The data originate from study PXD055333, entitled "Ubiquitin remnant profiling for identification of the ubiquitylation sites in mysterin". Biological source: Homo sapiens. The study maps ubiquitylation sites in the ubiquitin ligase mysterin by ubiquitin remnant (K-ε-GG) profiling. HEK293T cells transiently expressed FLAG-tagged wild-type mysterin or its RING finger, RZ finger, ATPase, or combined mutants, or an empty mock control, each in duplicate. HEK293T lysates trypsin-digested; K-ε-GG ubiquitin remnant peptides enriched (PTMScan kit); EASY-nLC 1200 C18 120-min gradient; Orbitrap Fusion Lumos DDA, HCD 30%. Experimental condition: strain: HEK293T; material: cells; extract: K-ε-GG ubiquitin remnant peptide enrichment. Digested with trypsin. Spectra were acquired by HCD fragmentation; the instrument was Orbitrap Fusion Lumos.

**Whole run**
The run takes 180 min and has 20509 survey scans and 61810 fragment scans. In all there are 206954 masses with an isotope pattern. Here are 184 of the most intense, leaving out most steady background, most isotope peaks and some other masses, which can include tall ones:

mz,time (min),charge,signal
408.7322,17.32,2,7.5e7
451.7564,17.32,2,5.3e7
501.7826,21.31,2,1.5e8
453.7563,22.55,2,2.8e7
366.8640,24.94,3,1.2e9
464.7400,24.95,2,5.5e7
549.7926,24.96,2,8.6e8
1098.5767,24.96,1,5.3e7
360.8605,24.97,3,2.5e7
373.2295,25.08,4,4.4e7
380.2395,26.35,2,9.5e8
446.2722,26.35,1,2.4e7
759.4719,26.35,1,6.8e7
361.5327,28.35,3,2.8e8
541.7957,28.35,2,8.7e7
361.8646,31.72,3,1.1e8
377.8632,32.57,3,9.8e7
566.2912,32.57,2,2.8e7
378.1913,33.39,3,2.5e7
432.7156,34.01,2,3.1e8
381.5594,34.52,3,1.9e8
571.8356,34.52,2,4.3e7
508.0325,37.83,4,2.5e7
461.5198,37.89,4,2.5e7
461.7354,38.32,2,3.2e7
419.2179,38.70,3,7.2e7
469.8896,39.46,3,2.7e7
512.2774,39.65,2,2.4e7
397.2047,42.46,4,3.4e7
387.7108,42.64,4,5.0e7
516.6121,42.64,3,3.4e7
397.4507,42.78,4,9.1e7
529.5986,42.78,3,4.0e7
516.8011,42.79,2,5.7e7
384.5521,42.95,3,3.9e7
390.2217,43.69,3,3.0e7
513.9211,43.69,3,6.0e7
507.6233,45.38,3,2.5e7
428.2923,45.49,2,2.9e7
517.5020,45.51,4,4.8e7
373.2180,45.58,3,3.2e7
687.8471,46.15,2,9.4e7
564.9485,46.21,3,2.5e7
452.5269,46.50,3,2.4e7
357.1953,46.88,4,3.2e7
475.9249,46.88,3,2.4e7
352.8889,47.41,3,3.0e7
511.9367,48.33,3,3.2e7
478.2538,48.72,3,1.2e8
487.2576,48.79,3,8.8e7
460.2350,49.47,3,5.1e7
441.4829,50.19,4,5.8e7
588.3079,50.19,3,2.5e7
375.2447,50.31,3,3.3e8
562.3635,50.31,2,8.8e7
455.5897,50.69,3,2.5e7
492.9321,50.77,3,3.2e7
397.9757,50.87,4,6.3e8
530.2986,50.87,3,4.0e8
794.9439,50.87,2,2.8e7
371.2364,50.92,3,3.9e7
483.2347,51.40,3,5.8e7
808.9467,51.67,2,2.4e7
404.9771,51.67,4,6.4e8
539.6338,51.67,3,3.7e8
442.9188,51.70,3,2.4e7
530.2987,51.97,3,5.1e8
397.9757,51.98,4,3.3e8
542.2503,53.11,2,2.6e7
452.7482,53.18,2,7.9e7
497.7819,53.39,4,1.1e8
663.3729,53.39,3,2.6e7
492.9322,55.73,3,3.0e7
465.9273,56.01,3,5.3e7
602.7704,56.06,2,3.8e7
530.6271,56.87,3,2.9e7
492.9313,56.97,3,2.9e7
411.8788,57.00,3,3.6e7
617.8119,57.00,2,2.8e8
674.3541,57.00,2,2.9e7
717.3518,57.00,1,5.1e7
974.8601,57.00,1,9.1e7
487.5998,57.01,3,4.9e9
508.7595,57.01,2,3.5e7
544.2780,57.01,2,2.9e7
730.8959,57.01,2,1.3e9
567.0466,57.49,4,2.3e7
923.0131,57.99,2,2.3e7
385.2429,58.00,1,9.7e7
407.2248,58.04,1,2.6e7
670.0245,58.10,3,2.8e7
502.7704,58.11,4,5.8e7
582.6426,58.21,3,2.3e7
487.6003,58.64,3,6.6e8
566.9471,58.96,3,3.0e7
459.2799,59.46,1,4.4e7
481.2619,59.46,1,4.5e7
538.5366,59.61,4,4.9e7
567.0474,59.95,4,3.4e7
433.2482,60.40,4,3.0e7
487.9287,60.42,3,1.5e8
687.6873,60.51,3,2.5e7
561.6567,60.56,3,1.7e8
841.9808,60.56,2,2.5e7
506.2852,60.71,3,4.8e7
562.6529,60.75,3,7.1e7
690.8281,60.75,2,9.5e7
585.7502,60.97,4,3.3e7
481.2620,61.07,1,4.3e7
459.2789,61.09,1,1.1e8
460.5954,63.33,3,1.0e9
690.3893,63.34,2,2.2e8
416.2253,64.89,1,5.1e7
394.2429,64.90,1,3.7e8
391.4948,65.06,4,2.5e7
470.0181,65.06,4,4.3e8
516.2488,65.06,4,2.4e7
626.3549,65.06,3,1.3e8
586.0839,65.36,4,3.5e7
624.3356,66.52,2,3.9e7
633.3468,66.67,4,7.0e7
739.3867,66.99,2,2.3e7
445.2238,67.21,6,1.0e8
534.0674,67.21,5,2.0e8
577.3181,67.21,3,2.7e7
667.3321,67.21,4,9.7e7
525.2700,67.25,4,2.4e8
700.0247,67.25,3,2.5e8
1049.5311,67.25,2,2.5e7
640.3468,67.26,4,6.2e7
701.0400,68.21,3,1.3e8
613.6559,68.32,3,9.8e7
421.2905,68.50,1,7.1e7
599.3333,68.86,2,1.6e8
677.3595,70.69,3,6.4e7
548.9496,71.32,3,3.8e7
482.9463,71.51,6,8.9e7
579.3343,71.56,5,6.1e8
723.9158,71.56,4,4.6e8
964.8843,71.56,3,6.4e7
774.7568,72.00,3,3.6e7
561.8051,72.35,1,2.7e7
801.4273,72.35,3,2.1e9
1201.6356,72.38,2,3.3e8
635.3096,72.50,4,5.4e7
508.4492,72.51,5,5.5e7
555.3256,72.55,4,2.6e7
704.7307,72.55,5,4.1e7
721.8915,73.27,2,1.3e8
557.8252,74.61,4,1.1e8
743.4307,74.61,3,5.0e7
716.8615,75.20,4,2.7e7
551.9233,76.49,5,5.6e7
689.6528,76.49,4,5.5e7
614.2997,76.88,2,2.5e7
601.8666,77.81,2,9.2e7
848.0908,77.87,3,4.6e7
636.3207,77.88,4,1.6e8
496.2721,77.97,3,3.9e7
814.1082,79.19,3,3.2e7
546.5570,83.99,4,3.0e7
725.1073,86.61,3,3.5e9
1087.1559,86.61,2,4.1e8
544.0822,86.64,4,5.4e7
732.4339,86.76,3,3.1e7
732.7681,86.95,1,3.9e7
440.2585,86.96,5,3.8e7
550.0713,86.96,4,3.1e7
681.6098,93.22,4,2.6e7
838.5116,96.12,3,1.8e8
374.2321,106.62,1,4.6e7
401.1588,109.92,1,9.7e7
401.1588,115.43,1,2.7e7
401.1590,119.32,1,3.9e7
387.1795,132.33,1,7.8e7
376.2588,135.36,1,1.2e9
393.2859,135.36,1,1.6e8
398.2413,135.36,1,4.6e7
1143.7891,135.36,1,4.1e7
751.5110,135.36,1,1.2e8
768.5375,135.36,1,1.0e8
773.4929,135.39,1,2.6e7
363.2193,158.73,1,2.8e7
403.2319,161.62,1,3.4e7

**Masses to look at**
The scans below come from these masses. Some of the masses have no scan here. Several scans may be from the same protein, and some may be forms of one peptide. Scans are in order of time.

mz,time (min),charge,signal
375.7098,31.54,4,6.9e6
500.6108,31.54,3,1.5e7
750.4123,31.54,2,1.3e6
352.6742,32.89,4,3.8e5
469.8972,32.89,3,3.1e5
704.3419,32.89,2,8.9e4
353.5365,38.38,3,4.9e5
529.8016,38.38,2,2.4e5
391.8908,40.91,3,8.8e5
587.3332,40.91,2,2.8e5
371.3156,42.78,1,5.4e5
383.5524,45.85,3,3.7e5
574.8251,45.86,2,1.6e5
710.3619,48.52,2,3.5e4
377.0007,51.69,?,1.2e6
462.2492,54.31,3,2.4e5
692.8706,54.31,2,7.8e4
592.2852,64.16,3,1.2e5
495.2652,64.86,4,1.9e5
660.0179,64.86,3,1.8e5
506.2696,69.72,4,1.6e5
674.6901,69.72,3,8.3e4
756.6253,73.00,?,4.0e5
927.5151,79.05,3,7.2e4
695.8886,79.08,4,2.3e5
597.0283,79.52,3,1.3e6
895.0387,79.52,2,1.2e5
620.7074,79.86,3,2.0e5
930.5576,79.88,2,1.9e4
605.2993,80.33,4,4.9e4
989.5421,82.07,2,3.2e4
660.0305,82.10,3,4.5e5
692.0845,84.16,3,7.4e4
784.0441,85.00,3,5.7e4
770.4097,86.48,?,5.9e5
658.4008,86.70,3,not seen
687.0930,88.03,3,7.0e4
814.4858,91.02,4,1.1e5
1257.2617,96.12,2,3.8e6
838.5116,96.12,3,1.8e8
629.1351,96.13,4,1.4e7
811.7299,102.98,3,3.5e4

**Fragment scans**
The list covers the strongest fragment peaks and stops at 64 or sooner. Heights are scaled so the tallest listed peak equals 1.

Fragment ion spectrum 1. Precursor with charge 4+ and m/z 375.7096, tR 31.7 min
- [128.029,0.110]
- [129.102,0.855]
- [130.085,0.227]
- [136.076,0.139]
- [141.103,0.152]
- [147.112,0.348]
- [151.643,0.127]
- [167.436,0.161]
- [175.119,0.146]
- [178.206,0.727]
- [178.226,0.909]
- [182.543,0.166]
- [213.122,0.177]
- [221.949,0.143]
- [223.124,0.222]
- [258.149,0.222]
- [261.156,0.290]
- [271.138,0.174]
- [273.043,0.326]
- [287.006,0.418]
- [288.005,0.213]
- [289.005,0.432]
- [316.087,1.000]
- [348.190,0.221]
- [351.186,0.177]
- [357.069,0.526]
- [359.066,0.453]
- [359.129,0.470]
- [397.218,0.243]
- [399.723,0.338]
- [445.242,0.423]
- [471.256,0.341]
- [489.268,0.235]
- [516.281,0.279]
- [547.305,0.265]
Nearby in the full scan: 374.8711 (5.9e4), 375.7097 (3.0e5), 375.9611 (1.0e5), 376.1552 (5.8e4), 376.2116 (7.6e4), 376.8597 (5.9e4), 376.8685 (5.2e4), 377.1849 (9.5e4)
Candidates, best first:
1. KTSATVGPK[GG]APSGGK 90%
Protein: Histone H2AX (H2AX, P16104)
Assigned peaks: 129.102 [y(1)-H2O]; 445.242 [y(5)]; 147.112 [y(1)]; 471.256 [b(5)-H2O]; 261.156 [y(3)]; 516.281 [y(6)]; 397.218 [internal GPK[GG]]; 489.268 [b(5)]; 130.085 [y(1)-NH3]; 223.124 [y(5)^2]; 348.190 [y(4)]; 213.122 [b(2)-NH3]

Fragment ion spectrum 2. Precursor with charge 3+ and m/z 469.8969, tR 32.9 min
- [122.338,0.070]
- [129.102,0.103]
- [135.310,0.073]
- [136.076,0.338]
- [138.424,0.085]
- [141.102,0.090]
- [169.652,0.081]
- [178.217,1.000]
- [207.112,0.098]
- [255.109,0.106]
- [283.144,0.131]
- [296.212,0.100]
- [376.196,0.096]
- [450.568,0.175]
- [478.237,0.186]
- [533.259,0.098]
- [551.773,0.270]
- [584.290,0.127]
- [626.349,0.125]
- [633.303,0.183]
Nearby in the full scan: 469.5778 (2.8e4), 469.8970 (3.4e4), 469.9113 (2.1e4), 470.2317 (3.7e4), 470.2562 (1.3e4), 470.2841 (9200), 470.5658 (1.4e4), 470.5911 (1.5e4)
Candidates, best first:
1. AAYFEK[GG]NHGTR 90%
Protein: Pre-mRNA-processing factor 6 (PRPF6, O94906)
Assigned peaks: 136.076 [immonium Y]; 551.773 [y(8)^2]; 478.237 [y(7)^2]; 633.303 [y(9)^2]; 584.290 [y(5)]

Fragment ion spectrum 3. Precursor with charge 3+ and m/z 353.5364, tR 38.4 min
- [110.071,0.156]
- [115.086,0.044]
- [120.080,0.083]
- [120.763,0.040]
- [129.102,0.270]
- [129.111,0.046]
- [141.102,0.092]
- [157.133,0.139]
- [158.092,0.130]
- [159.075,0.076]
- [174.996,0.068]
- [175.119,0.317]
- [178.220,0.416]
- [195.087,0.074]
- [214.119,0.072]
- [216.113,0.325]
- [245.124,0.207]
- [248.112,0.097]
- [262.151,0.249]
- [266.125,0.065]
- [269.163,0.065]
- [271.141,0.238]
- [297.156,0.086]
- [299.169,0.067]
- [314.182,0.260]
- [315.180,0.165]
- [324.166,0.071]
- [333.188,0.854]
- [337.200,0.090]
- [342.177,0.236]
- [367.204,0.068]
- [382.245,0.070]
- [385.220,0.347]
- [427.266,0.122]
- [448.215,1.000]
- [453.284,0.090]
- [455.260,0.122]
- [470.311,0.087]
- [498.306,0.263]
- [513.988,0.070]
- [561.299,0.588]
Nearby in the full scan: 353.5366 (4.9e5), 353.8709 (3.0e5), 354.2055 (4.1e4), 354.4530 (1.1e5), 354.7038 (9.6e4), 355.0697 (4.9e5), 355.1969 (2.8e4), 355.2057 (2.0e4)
Candidates, best first:
1. AK[GG]AILDASR 99%
Protein: Nucleolar protein 56 (NOP56, O00567)
Assigned peaks: 448.215 [y(4)]; 333.188 [y(3)]; 561.299 [y(5)]; 385.220 [b(3)]; 175.119 [y(1)]; 498.306 [b(4)]; 314.182 [b(2)]; 262.151 [y(2)]; 245.124 [y(2)-NH3]; 315.180 [y(3)-H2O]; 158.092 [y(1)-NH3]; 427.266 [internal K[GG]AI]; 470.311 [a(4)]; 297.156 [b(2)-NH3]; 159.075 [internal AS]

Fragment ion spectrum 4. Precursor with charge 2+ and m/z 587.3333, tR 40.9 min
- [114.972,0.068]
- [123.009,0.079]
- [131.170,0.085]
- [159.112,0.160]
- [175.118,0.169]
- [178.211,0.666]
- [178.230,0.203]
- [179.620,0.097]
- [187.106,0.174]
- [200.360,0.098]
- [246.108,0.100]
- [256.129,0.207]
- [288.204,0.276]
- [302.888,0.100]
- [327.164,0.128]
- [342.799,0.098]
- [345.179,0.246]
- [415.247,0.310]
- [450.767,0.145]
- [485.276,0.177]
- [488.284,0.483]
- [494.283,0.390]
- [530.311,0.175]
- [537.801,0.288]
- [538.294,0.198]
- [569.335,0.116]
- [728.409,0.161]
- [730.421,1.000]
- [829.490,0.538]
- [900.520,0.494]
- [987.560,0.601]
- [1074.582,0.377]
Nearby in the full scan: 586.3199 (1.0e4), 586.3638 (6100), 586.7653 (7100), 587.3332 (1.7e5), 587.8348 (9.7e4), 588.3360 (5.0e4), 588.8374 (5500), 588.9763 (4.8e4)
Candidates, best first:
1. VSSAVK[GG]AELR 99%
Protein: Serine/threonine-protein phosphatase 2A 65 kDa regulatory subunit A alpha isoform (PPP2R1A, P30153)
Assigned peaks: 730.421 [y(5)]; 987.560 [y(8)]; 829.490 [y(6)]; 900.520 [y(7)]; 488.284 [y(4)]; 494.283 [y(8)^2]; 1074.582 [y(9)]; 415.247 [y(6)^2]; 537.801 [y(9)^2]; 288.204 [y(2)]; 345.179 [b(4)]; 256.129 [b(3)-H2O]; 485.276 [y(8)-H2O^2]; 187.106 [b(2)]; 175.118 [y(1)]; 159.112 [a(2)]; 450.767 [y(7)^2]; 327.164 [b(4)-H2O]; 246.108 [internal SSA]

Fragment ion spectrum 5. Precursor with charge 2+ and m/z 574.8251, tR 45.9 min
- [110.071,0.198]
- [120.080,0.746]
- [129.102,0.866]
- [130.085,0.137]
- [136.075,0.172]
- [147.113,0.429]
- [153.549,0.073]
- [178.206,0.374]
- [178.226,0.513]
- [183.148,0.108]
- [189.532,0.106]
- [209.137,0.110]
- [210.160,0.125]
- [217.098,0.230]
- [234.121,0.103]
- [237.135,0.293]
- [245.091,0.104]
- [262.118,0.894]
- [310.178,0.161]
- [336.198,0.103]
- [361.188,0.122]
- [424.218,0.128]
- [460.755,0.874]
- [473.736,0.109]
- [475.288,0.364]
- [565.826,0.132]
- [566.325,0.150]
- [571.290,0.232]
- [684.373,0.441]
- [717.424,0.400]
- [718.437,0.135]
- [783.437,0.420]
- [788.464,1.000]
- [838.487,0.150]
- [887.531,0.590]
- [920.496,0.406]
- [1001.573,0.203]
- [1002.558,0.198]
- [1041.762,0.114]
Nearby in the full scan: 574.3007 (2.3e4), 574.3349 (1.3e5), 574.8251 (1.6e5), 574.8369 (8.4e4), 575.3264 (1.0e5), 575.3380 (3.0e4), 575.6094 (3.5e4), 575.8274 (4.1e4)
Candidates, best first:
1. FNVAK[GG]SLQK 99%
Protein: Serine/threonine-protein phosphatase 2A 65 kDa regulatory subunit A alpha isoform (PPP2R1A, P30153) (or a close relative)
Assigned peaks: 788.464 [y(6)]; 262.118 [b(2)]; 129.102 [y(1)-H2O]; 120.080 [immonium F]; 887.531 [y(7)]; 147.113 [y(1)]; 717.424 [y(5)]; 475.288 [y(4)]; 1001.573 [y(8)]; 566.325 [precursor-H2O^2 iso1]; 130.085 [y(1)-NH3]; 565.826 [precursor-H2O^2]; 361.188 [b(3)]; 245.091 [b(2)-NH3]; 234.121 [a(2)]
Apparently also in the isolation window: KVHVIFNYK (2+, m/z 574.34): 310.178 [y(2)]; 424.218 [y(3)]; 571.290 [y(4)]; 684.373 [y(5)]; 783.437 [y(6)]; 920.496 [y(7)]

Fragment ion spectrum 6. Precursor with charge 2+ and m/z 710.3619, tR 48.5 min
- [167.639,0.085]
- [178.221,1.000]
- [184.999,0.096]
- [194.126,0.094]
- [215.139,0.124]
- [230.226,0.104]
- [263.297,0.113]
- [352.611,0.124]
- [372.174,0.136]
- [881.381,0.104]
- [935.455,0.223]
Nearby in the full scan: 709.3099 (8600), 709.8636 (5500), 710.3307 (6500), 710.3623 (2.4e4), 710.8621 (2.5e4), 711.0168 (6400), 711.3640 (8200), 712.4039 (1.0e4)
Candidates, best first:
1. LEELTMDGAK[GG]AK 50%
2. LEELTMDGAKAK[GG] 5%
Protein: Nucleolar protein 56 (NOP56, O00567), if the peptide is right
Assigned peaks, taking the likeliest candidate: 935.455 [y(8)]; 372.174 [b(3)]; 215.139 [a(2)]

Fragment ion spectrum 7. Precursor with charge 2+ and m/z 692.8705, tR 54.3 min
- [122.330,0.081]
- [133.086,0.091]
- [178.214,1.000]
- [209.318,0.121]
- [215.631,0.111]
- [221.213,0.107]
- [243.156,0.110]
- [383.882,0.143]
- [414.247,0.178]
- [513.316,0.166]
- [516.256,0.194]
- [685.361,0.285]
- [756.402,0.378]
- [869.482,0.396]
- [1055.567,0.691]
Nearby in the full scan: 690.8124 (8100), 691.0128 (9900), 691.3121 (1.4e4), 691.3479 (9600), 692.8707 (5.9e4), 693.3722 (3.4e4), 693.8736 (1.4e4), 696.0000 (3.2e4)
Candidates, best first:
1. SK[GG]WLAGDVPAAR 99%
Protein: Pre-mRNA-processing factor 6 (PRPF6, O94906)
Assigned peaks: 1055.567 [y(10)]; 869.482 [y(9)]; 756.402 [y(8)]; 685.361 [y(7)]; 516.256 [b(3)]; 414.247 [y(4)]; 513.316 [y(5)]

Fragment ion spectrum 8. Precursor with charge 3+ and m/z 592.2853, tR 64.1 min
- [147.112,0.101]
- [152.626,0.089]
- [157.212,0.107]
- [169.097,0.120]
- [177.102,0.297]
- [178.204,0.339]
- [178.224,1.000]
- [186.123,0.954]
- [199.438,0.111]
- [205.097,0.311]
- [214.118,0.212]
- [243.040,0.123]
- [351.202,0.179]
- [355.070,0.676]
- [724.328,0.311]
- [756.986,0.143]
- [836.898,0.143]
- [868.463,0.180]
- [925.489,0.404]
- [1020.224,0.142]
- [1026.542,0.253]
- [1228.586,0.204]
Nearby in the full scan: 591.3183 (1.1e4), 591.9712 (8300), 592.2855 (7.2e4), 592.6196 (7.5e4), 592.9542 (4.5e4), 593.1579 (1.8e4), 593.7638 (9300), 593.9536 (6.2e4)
Candidates, best first:
1. NVGFESDTGGAFK[GG]GFK 90%
Protein: Nuclear pore complex protein Nup50 (NUP50, Q9UKX7)
Assigned peaks: 186.123 [a(2)]; 925.489 [y(8)]; 1026.542 [y(9)]; 214.118 [b(2)]; 1228.586 [y(11)]; 868.463 [y(7)]; 351.202 [y(3)]; 147.112 [y(1)]

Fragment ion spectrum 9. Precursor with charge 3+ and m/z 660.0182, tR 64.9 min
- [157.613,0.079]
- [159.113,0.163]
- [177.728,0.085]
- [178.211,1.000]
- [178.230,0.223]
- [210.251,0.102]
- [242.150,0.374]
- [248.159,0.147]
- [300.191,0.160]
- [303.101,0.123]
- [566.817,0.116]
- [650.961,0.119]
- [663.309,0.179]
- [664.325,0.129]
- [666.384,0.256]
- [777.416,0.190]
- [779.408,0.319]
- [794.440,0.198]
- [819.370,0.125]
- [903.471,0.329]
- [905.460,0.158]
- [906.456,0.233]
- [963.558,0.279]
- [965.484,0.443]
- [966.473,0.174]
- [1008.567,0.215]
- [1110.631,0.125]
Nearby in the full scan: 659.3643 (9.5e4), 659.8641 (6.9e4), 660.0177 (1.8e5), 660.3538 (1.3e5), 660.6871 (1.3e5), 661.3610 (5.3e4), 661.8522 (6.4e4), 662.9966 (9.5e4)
Candidates, best first:
1. FNDK[GG]HITTLQASFLTK 90%
Protein: Ras-related protein Rab-21 (RAB21, Q9UL25)
Assigned peaks: 666.384 [y(6)]; 1008.567 [y(9)]; 794.440 [y(7)]; 777.416 [y(7)-NH3]; 248.159 [y(2)]

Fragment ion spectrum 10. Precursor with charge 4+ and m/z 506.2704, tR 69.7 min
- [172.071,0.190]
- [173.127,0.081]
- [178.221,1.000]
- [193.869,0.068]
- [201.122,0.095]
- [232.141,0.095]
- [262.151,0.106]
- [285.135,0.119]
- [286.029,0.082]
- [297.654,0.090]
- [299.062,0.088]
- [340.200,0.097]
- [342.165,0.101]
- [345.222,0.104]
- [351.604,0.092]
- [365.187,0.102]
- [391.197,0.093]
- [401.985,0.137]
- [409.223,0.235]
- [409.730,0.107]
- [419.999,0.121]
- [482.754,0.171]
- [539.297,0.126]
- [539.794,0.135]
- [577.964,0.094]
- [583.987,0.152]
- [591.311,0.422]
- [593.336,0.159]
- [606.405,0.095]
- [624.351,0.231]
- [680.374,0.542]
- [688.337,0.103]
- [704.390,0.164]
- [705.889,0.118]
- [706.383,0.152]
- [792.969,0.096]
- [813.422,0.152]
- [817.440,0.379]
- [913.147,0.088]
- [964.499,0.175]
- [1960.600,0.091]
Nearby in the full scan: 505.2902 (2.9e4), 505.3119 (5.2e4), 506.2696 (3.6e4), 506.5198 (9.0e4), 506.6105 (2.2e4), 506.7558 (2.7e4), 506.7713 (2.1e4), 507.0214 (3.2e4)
Candidates, best first:
1. GNTPK[GG]YGLIFHSTFIGR 99%
Protein: Nucleolar protein 56 (NOP56, O00567)
Assigned peaks: 680.374 [y(6)]; 817.440 [y(7)]; 409.223 [y(7)^2]; 624.351 [y(11)^2]; 172.071 [b(2)]; 964.499 [y(8)]; 482.754 [y(8)^2]; 593.336 [y(5)]; 583.987 [y(14)^3]; 539.794 [y(9)^2 iso1]; 539.297 [y(9)^2]; 285.135 [internal FH]; 705.889 [y(12)^2]; 345.222 [y(3)]; 340.200 [internal PK[GG]]; 232.141 [y(2)]; 297.654 [b(5)-H2O^2]

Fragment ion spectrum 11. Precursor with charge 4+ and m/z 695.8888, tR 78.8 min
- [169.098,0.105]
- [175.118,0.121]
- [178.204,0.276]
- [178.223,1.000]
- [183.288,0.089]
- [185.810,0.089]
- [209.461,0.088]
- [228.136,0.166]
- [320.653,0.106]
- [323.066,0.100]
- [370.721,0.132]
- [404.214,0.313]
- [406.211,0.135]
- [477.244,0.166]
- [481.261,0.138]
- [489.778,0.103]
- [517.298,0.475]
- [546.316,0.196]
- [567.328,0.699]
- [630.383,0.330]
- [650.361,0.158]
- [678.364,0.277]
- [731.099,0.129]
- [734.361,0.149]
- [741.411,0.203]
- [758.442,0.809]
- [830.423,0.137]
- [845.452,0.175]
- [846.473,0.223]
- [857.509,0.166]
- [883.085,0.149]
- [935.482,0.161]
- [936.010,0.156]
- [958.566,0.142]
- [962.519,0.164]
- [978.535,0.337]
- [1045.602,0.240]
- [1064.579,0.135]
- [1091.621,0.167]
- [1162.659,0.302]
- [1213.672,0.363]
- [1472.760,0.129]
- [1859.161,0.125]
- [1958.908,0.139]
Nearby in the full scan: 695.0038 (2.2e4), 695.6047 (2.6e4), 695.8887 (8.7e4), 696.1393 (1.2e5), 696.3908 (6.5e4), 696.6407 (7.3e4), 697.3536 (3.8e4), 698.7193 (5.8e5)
Candidates, best first:
1. LIAHAGSLTNLAK[GG]YPASTVQILGAEK 90%
Protein: Nucleolar protein 56 (NOP56, O00567)
Assigned peaks: 758.442 [y(7)]; 517.298 [y(5)]; 1213.672 [y(12)]; 978.535 [b(10)]; 630.383 [y(6)]; 404.214 [y(4)]; 1162.659 [b(12)]; 1045.602 [y(10)]; 846.473 [b(9)-H2O]; 741.411 [y(7)-NH3]; 546.316 [b(11)^2]; 845.452 [y(15)^2]; 1091.621 [b(11)]; 477.244 [internal AK[GG]Y]; 857.509 [y(8)]; 228.136 [internal NL]; 962.519 [b(18)^2]; 650.361 [b(7)]; 958.566 [y(9)]; 481.261 [b(10)-NH3^2]; 406.211 [internal K[GG]Y]; 370.721 [y(7)-H2O^2]; 169.098 [internal PA]; 489.778 [b(10)^2]

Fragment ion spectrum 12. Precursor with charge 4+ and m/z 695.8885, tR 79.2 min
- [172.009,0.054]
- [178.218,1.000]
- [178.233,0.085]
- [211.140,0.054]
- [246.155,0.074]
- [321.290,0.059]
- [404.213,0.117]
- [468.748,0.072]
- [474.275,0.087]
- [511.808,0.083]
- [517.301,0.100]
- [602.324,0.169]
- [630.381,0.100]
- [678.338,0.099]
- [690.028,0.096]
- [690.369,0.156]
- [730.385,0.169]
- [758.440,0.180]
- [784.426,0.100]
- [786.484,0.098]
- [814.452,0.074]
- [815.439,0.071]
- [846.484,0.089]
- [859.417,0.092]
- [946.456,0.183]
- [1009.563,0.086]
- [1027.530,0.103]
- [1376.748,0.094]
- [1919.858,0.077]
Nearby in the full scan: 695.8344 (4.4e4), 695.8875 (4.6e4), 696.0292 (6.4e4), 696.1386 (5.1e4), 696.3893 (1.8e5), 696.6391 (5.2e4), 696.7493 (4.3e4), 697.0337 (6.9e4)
The same precursor as scan 11 and at about the same time. Shared peaks include that scan's y(4), y(5), y(6) and y(7).
Candidates, best first:
1. LIAHAGSLTNLAK[GG]YPASTVQILGAEK 90%
Protein: Nucleolar protein 56 (NOP56, O00567)
Assigned peaks: 758.440 [y(7)]; 404.213 [y(4)]; 630.381 [y(6)]; 517.301 [y(5)]; 784.426 [b(14)^2]; 1376.748 [y(13)]; 846.484 [b(9)-H2O]; 1009.563 [y(18)^2]

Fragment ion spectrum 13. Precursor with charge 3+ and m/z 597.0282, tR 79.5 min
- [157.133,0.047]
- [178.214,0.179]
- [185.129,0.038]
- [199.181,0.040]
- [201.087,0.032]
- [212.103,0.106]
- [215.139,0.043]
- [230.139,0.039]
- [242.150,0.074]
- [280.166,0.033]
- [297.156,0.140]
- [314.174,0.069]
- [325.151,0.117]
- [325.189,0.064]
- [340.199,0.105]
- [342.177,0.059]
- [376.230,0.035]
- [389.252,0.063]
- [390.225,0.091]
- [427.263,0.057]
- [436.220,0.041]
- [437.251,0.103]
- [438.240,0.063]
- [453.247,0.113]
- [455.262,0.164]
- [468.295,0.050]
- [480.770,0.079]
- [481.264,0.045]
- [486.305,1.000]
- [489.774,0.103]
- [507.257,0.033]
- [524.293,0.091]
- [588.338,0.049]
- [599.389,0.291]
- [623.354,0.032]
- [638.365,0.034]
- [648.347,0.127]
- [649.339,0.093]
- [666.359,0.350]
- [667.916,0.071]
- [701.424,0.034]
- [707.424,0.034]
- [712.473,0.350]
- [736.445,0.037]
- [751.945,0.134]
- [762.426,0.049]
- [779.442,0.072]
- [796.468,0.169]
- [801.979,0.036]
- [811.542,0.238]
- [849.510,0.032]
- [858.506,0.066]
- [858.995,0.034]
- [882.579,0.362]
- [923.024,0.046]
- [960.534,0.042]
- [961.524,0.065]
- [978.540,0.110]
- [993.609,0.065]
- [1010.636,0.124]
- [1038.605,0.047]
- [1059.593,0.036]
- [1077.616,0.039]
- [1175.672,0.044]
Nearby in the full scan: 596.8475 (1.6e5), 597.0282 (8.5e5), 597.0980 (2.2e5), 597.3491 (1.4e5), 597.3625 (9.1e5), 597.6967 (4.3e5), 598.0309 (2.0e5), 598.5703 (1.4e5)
Candidates, best first:
1. QGGVLPNIQAVLLPK[GG]K 95%
2. QGGVLPNIQAVLLPKK[GG] 5%
Protein: Histone H2AX (H2AX, P16104) (or a close relative)
Assigned peaks, taking the likeliest candidate: 486.305 [y(3)]; 882.579 [y(7)]; 712.473 [y(5)]; 666.359 [b(7)]; 599.389 [y(4)]; 811.542 [y(6)]; 455.262 [b(5)]; 648.347 [b(7)-H2O]; 1010.636 [y(8)]; 325.151 [b(4)-NH3]; 453.247 [internal PNIQ]; 978.540 [b(10)]; 212.103 [internal PN]; 340.199 [internal PK[GG]]; 437.251 [b(5)-H2O]; 242.150 [internal IQ]; 779.442 [b(8)]; 667.916 [y(11)^2]; 993.609 [y(8)-NH3]; 325.189 [internal LPN]; 438.240 [b(5)-NH3]; 389.252 [y(2)]; 342.177 [b(4)]; 468.295 [y(3)-H2O]; 960.534 [b(10)-H2O]; 1077.616 [b(11)]; 1059.593 [b(11)-H2O]; 638.365 [a(7)]; 623.354 [internal PNIQAV]

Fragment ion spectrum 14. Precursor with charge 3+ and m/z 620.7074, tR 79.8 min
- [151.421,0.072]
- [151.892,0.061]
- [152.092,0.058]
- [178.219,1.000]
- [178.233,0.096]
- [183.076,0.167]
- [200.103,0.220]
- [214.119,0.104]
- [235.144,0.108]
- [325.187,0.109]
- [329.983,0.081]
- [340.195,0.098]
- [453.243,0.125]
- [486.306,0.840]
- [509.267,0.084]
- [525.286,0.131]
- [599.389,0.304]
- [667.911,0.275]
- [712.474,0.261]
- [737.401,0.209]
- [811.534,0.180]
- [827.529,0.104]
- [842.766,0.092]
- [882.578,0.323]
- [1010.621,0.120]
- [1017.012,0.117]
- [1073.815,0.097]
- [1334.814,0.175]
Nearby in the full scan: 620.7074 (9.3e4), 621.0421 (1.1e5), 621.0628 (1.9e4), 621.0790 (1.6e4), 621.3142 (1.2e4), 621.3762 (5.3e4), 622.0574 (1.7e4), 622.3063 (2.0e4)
Compared with scan 13, this peptide measures about 71.04 Da heavier. The peaks in common include scan 13's y(3), y(4), y(5), y(6), y(7), y(8) and y(11)^2. Moved by the same mass: scan 13's b(7) to 737.401 (b(8) here).
Candidates, best first:
1. AQGGVLPNIQAVLLPK[GG]K 95%
Protein: Histone H2AX (H2AX, P16104) (or a close relative)
Assigned peaks: 486.306 [y(3)]; 882.578 [y(7)]; 599.389 [y(4)]; 667.911 [y(11)^2]; 712.474 [y(5)]; 200.103 [b(2)]; 737.401 [b(8)]; 811.534 [y(6)]; 1334.814 [y(11)]; 183.076 [b(2)-NH3]; 453.243 [internal PNIQ]; 1010.621 [y(8)]; 325.187 [internal LPN]; 235.144 [y(3)-NH3^2]; 214.119 [internal GGV]; 340.195 [internal PK[GG]]; 509.267 [b(6)-NH3]

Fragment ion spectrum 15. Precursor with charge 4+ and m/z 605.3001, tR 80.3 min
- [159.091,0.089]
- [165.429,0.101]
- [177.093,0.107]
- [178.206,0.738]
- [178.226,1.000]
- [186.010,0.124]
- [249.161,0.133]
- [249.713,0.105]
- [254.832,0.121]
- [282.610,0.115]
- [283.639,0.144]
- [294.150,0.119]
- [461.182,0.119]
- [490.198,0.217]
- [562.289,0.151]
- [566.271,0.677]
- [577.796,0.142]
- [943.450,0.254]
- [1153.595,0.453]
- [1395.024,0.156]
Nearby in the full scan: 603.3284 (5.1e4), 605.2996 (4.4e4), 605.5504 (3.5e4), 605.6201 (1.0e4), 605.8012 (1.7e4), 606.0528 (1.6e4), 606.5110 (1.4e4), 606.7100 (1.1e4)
Candidates, best first:
1. HVNTNPLC[Carbamidomethyl]DLTPIFK[GG]DYEK 50%
2. HVNTNPLC[Carbamidomethyl]DLTPIFKDYEK[GG] 10%
Protein: Nuclear pore complex protein Nup50 (NUP50, Q9UKX7), if the peptide is right
Assigned peaks, taking the likeliest candidate: 566.271 [b(5)]; 1153.595 [y(8)]; 943.450 [y(6)]; 490.198 [internal C[Carbamidomethyl]DLT]; 283.639 [b(5)^2]

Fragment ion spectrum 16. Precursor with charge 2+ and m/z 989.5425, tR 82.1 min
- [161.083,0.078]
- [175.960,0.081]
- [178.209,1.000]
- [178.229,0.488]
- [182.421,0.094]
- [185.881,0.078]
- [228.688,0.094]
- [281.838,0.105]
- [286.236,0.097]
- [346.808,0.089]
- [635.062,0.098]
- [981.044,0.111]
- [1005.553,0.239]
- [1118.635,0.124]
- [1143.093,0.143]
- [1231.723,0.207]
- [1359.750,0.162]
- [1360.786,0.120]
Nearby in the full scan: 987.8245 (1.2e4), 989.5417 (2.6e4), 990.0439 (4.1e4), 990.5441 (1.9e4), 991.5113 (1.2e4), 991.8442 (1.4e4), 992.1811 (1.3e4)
Candidates, best first:
1. YPASTVQILGAEK[GG]ALFR 90%
Protein: Nucleolar protein 56 (NOP56, O00567)
Assigned peaks: 1005.553 [y(8)]; 1231.723 [y(10)]; 1359.750 [y(11)]; 1118.635 [y(9)]; 981.044 [precursor-NH3^2]

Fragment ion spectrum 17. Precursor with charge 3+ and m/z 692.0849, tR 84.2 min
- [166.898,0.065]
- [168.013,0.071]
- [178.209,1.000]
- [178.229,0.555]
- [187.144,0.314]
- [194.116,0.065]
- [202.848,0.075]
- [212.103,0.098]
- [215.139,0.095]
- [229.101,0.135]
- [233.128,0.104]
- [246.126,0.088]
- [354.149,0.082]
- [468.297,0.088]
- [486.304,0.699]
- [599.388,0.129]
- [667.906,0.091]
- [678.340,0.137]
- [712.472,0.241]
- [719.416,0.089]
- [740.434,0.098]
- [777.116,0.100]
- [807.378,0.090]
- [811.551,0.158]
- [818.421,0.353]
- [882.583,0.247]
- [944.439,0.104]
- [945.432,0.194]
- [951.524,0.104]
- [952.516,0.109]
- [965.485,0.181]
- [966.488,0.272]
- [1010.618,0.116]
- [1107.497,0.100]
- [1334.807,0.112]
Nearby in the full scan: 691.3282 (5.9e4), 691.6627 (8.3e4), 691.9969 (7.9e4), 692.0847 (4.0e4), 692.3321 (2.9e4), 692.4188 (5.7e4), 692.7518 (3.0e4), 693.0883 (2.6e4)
Compared with scan 14, this peptide measures about 214.13 Da heavier. Recurring here: scan 14's y(3), y(4), y(5), y(6), y(7), y(8), y(11) and y(11)^2. Moved by the same mass: scan 14's b(8) to 951.524 (b(10) here).
Candidates, best first:
1. TIAQGGVLPNIQAVLLPK[GG]K 95%
Protein: Histone H2AX (H2AX, P16104) (or a close relative)
Assigned peaks: 486.304 [y(3)]; 187.144 [a(2)]; 882.583 [y(7)]; 712.472 [y(5)]; 811.551 [y(6)]; 599.388 [y(4)]; 1010.618 [y(8)]; 1334.807 [y(11)]; 951.524 [b(10)]; 740.434 [b(8)]; 215.139 [b(2)]; 667.906 [y(11)^2]; 468.297 [y(3)-H2O]

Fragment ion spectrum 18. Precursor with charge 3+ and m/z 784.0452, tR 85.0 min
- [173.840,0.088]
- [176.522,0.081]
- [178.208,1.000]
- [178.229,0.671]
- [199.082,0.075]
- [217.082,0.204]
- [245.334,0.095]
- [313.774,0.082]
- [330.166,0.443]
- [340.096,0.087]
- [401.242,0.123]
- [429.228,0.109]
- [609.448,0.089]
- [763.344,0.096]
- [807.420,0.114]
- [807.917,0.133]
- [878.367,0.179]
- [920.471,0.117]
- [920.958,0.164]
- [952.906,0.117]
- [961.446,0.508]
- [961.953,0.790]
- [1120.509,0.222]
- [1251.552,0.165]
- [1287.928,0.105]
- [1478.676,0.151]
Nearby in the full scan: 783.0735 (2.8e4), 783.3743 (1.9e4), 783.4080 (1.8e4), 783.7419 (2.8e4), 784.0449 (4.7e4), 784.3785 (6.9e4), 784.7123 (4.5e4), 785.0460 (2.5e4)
Candidates, best first:
1. TDLVPAFQNLMK[GG]DC[Carbamidomethyl]EAEVR 90%
Protein: Serine/threonine-protein phosphatase 2A 65 kDa regulatory subunit A alpha isoform (PPP2R1A, P30153)
Assigned peaks: 961.953 [y(15)^2 iso1]; 961.446 [y(15)^2]; 330.166 [b(3)]; 1120.509 [y(8)]; 217.082 [b(2)]; 878.367 [y(7)]; 1251.552 [y(9)]; 1478.676 [y(11)]; 401.242 [a(4)]; 429.228 [b(4)]; 763.344 [y(6)]

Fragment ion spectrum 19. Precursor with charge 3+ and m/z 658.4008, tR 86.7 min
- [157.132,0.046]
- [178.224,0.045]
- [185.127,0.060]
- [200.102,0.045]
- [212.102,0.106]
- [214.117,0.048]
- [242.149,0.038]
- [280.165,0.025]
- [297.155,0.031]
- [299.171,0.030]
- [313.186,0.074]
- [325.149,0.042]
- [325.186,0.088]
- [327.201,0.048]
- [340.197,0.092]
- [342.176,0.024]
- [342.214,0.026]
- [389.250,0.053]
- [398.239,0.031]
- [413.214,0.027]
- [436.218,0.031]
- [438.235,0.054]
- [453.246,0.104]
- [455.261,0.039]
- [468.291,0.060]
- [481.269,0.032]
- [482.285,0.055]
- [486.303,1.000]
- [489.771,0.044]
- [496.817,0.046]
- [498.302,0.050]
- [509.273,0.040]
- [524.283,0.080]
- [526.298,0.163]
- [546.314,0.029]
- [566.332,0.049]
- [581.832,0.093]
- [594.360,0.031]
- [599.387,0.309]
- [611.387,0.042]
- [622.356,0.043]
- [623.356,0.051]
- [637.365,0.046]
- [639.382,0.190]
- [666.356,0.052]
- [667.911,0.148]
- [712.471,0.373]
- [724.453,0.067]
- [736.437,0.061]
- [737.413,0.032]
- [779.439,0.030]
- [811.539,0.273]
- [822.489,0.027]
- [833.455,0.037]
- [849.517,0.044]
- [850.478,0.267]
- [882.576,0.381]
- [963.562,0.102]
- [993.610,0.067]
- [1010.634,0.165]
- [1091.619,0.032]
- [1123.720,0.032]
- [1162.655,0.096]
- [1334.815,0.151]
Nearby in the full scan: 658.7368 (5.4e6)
Compared with scan 17, the neutral mass is about 101.05 Da lighter. Shared peaks include scan 17's y(3), y(4), y(5), y(6), y(7), y(8), y(11) and y(11)^2. Shifted by that mass: scan 17's b(8) to 639.382 (b(7) here), b(10) to 850.478 (b(9) here).
Candidates, best first:
1. IAQGGVLPNIQAVLLPK[GG]K 95%
Protein: Histone H2AX (H2AX, P16104) (or a close relative)
Assigned peaks: 486.303 [y(3)]; 882.576 [y(7)]; 712.471 [y(5)]; 599.387 [y(4)]; 811.539 [y(6)]; 850.478 [b(9)]; 639.382 [b(7)]; 1010.634 [y(8)]; 526.298 [b(6)]; 1334.815 [y(11)]; 667.911 [y(11)^2]; 212.102 [internal PN]; 453.246 [internal PNIQ]; 963.562 [b(10)]; 1162.655 [b(12)]; 340.197 [internal PK[GG]]; 325.186 [internal LPN]; 524.283 [internal PNIQA]; 313.186 [b(3)]; 724.453 [y(12)^2]; 993.610 [y(8)-NH3]; 736.437 [b(8)]; 185.127 [b(2)]; 468.291 [y(3)-H2O]; 389.250 [y(2)]; 498.302 [a(6)]; 214.117 [internal GGV]; 327.201 [internal GGVL]; 157.132 [a(2)]; 200.102 [internal AQ]; 622.356 [b(7)-NH3]; 611.387 [a(7)]; 509.273 [b(6)-NH3]; 242.149 [internal IQ]; 833.455 [b(9)-NH3]; 1123.720 [y(9)]; 1091.619 [b(11)]; 299.171 [internal QAV]; 822.489 [y(15)-NH3^2]; 342.176 [internal QGGV]

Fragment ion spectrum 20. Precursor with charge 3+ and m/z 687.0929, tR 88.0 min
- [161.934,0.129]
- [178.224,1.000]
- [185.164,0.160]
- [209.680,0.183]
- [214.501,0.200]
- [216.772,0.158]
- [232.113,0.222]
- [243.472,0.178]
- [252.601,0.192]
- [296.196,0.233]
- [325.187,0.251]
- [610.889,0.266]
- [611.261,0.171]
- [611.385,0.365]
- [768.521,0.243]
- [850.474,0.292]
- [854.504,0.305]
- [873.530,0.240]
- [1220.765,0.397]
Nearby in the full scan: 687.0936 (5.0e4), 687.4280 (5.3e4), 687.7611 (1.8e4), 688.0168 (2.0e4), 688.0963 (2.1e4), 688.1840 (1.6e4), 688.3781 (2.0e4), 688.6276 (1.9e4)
Candidates, best first:
1. VTIAQGGVLPNIQAVLLPKK 60%
Protein: Histone H2AX (H2AX, P16104) (or a close relative), if the peptide is right
Assigned peaks: 1220.765 [y(11)]; 610.889 [y(11)^2]; 325.187 [internal LPN]; 768.521 [y(7)]; 873.530 [y(17)^2]; 296.196 [b(3)-H2O]

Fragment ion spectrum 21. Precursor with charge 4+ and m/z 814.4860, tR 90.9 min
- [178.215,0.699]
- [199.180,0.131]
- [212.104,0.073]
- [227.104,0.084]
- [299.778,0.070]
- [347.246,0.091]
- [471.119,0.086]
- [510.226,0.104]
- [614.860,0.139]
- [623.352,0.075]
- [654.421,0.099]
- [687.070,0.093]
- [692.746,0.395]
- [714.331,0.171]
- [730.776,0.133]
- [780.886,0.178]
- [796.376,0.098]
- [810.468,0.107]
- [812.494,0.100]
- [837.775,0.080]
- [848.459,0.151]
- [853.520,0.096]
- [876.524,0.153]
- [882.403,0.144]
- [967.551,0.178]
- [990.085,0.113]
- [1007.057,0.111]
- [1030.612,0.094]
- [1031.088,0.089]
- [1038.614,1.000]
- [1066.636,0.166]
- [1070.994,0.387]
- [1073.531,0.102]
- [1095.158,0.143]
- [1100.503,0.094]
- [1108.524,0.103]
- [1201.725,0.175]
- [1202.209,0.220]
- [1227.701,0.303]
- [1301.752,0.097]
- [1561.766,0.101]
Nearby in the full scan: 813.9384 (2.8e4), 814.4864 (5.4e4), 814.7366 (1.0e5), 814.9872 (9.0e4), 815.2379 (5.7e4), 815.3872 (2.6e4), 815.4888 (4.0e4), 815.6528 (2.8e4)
Candidates, best first:
1. LLGGVTIAQGGVLPNIQAVLLPKK[GG]TSATVGPK 35%
2. LLGGVTIAQGGVLPNIQAVLLPKKTSATVGPK[GG] 35%
3. LLGGVTIAQGGVLPNIQAVLLPK[GG]KTSATVGPK 20%
Protein: Histone H2AX (H2AX, P16104)
Assigned peaks, taking the likeliest candidate: 1038.614 [y(19)^2]; 692.746 [y(19)^3]; 1227.701 [y(11)]; 967.551 [b(11)]; 1201.725 [y(23)^2]; 1066.636 [b(12)]; 876.524 [y(16)^2]; 1095.158 [y(20)^2]; 199.180 [a(2)]; 990.085 [y(18)^2]; 812.494 [y(15)^2]; 654.421 [b(7)]; 853.520 [b(9)]; 623.352 [internal PNIQAV]; 212.104 [internal PN]

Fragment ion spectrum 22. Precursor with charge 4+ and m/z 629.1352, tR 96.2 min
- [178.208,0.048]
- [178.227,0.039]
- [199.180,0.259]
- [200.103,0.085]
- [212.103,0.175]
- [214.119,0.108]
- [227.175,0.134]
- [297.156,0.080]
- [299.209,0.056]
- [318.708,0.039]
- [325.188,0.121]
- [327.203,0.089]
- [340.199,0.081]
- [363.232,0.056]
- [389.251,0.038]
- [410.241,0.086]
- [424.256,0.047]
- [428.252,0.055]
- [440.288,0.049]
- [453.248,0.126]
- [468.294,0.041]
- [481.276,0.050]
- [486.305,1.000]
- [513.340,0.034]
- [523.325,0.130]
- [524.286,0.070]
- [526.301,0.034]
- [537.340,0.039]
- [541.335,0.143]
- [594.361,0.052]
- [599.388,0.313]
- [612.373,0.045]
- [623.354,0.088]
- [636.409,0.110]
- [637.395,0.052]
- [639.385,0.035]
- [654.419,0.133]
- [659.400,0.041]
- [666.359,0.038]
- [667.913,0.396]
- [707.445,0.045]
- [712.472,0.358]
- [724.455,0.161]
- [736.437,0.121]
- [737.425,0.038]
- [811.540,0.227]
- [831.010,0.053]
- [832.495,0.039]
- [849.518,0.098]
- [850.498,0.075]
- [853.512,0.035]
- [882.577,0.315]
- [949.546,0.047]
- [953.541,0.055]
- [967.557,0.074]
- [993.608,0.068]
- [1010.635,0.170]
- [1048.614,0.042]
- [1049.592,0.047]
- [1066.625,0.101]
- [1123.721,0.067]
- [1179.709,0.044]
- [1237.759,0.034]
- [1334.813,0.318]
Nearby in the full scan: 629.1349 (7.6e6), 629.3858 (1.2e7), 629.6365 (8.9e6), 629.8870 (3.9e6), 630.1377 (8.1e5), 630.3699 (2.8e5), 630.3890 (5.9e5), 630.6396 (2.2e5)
Against scan 17, this peptide measures about 439.28 Da heavier. The peaks in common include scan 17's y(3), y(4), y(5), y(6), y(7), y(8), y(11) and y(11)^2. Moved by the same mass: that scan's b(2) to 654.419 (b(7) here), b(8) to 1179.709 (b(13) here).
Candidates, best first:
1. LLGGVTIAQGGVLPNIQAVLLPK[GG]K 99%
Protein: Histone H2AX (H2AX, P16104) (or a close relative)
Assigned peaks: 486.305 [y(3)]; 667.913 [y(11)^2]; 712.472 [y(5)]; 1334.813 [y(11)]; 882.577 [y(7)]; 599.388 [y(4)]; 199.180 [a(2)]; 811.540 [y(6)]; 212.103 [internal PN]; 1010.635 [y(8)]; 724.455 [y(12)^2]; 541.335 [b(6)]; 227.175 [b(2)]; 654.419 [b(7)]; 523.325 [b(6)-H2O]; 453.248 [internal PNIQ]; 325.188 [internal LPN]; 636.409 [b(7)-H2O]; 214.119 [internal GGV]; 1066.625 [b(12)]; 327.203 [internal LGGV]; 623.354 [internal PNIQAV]; 200.103 [internal AQ]; 340.199 [internal PK[GG]]; 967.557 [b(11)]; 524.286 [internal PNIQA]; 993.608 [y(8)-NH3]; 1123.721 [y(9)]; 831.010 [y(15)^2]; 440.288 [b(5)]; 424.256 [internal VLPN]; 949.546 [b(11)-H2O]; 1049.592 [b(12)-NH3]; 707.445 [b(8)-H2O]; 1179.709 [b(13)]; 1048.614 [b(12)-H2O]; 468.294 [y(3)-H2O]; 659.400 [y(11)-NH3^2]; 389.251 [y(2)]; 853.512 [b(9)]; 1237.759 [y(10)]; 513.340 [a(6)]

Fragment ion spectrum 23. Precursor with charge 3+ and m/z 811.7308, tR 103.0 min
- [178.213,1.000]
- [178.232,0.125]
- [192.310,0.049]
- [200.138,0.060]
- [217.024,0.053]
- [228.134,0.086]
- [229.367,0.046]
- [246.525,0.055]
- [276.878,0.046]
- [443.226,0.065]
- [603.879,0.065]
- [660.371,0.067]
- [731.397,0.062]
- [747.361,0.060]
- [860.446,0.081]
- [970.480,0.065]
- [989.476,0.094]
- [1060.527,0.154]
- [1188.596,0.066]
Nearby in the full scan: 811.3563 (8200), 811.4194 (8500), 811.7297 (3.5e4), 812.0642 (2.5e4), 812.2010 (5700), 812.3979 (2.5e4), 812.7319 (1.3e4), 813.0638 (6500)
Candidates, best first:
1. NLDVMK[GG]EAMVQAEEAAAEITR 90%
Protein: Nucleolar protein 56 (NOP56, O00567)
Assigned peaks: 1060.527 [y(10)]; 989.476 [y(9)]; 228.134 [b(2)]; 860.446 [y(8)]; 660.371 [y(6)]; 1188.596 [y(11)]; 443.226 [internal K[GG]EA]; 731.397 [y(7)]; 200.138 [a(2)]

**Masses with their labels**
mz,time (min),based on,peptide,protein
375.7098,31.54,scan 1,KTSATVGPK[GG]APSGGK,H2AX
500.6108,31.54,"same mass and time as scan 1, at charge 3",KTSATVGPK[GG]APSGGK,H2AX
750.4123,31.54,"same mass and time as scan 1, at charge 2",KTSATVGPK[GG]APSGGK,H2AX
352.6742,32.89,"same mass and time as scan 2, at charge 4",AAYFEK[GG]NHGTR,PRPF6
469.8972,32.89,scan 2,AAYFEK[GG]NHGTR,PRPF6
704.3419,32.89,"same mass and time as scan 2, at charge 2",AAYFEK[GG]NHGTR,PRPF6
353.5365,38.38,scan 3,AK[GG]AILDASR,NOP56
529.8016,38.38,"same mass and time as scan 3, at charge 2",AK[GG]AILDASR,NOP56
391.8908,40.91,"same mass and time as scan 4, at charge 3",VSSAVK[GG]AELR,PPP2R1A
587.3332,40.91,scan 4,VSSAVK[GG]AELR,PPP2R1A
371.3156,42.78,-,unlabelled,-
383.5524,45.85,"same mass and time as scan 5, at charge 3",FNVAK[GG]SLQK,PPP2R1A (or a close relative)
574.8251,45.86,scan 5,FNVAK[GG]SLQK,PPP2R1A (or a close relative)
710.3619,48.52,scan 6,LEELTMDGAK[GG]AK (uncertain),"NOP56, if the peptide is right"
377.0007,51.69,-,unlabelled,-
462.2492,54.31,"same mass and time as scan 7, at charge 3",SK[GG]WLAGDVPAAR,PRPF6
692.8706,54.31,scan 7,SK[GG]WLAGDVPAAR,PRPF6
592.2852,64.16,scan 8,NVGFESDTGGAFK[GG]GFK,NUP50
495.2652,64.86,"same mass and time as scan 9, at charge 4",FNDK[GG]HITTLQASFLTK,RAB21
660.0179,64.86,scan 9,FNDK[GG]HITTLQASFLTK,RAB21
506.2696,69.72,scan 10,GNTPK[GG]YGLIFHSTFIGR,NOP56
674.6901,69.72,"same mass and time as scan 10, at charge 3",GNTPK[GG]YGLIFHSTFIGR,NOP56
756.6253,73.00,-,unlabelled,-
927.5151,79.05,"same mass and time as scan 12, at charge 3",LIAHAGSLTNLAK[GG]YPASTVQILGAEK,NOP56
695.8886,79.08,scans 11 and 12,LIAHAGSLTNLAK[GG]YPASTVQILGAEK,NOP56
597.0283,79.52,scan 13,QGGVLPNIQAVLLPK[GG]K (site uncertain),H2AX (or a close relative)
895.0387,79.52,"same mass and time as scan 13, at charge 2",QGGVLPNIQAVLLPK[GG]K (site uncertain),H2AX (or a close relative)
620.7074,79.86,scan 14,AQGGVLPNIQAVLLPK[GG]K,H2AX (or a close relative)
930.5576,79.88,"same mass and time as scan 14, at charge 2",AQGGVLPNIQAVLLPK[GG]K,H2AX (or a close relative)
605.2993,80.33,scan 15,HVNTNPLC[Carbamidomethyl]DLTPIFK[GG]DYEK (uncertain),"NUP50, if the peptide is right"
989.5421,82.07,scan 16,YPASTVQILGAEK[GG]ALFR,NOP56
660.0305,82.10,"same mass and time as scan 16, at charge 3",YPASTVQILGAEK[GG]ALFR,NOP56
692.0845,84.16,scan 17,TIAQGGVLPNIQAVLLPK[GG]K,H2AX (or a close relative)
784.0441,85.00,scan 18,TDLVPAFQNLMK[GG]DC[Carbamidomethyl]EAEVR,PPP2R1A
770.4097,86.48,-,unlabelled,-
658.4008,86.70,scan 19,IAQGGVLPNIQAVLLPK[GG]K,H2AX (or a close relative)
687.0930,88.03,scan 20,VTIAQGGVLPNIQAVLLPKK (uncertain),"H2AX (or a close relative), if the peptide is right"
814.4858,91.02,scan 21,LLGGVTIAQGGVLPNIQAVLLPKK[GG]TSATVGPK (site uncertain),H2AX
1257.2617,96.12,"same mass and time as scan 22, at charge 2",LLGGVTIAQGGVLPNIQAVLLPK[GG]K,H2AX (or a close relative)
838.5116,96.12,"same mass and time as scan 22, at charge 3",LLGGVTIAQGGVLPNIQAVLLPK[GG]K,H2AX (or a close relative)
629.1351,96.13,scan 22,LLGGVTIAQGGVLPNIQAVLLPK[GG]K,H2AX (or a close relative)
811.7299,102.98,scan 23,NLDVMK[GG]EAMVQAEEAAAEITR,NOP56

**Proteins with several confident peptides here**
- Scans 1, 13, 14, 17, 19, 21 and 22: 7 peptides of Histone H2AX (H2AX, P16104). These scans cover residues 97-134 of its 143 residues. 5 of the peptides could also come from a close relative. Scan 20 may belong here too.
- Scans 2 and 7: 2 peptides of Pre-mRNA-processing factor 6 (PRPF6, O94906). These scans cover residues 580-590 and 617-628 of its 941 residues.
- Scans 3, 10, 11, 12, 16 and 23: 5 peptides of Nucleolar protein 56 (NOP56, O00567). These scans cover residues 241-249, 308-337, 343-359 and 417-437 of its 594 residues. Scan 6 may belong here too.
- Scans 4, 5 and 18: 3 peptides of Serine/threonine-protein phosphatase 2A 65 kDa regulatory subunit A alpha isoform (PPP2R1A, P30153). These scans cover residues 158-167, 281-299 and 538-546 of its 589 residues. 1 of the peptides could also come from a close relative.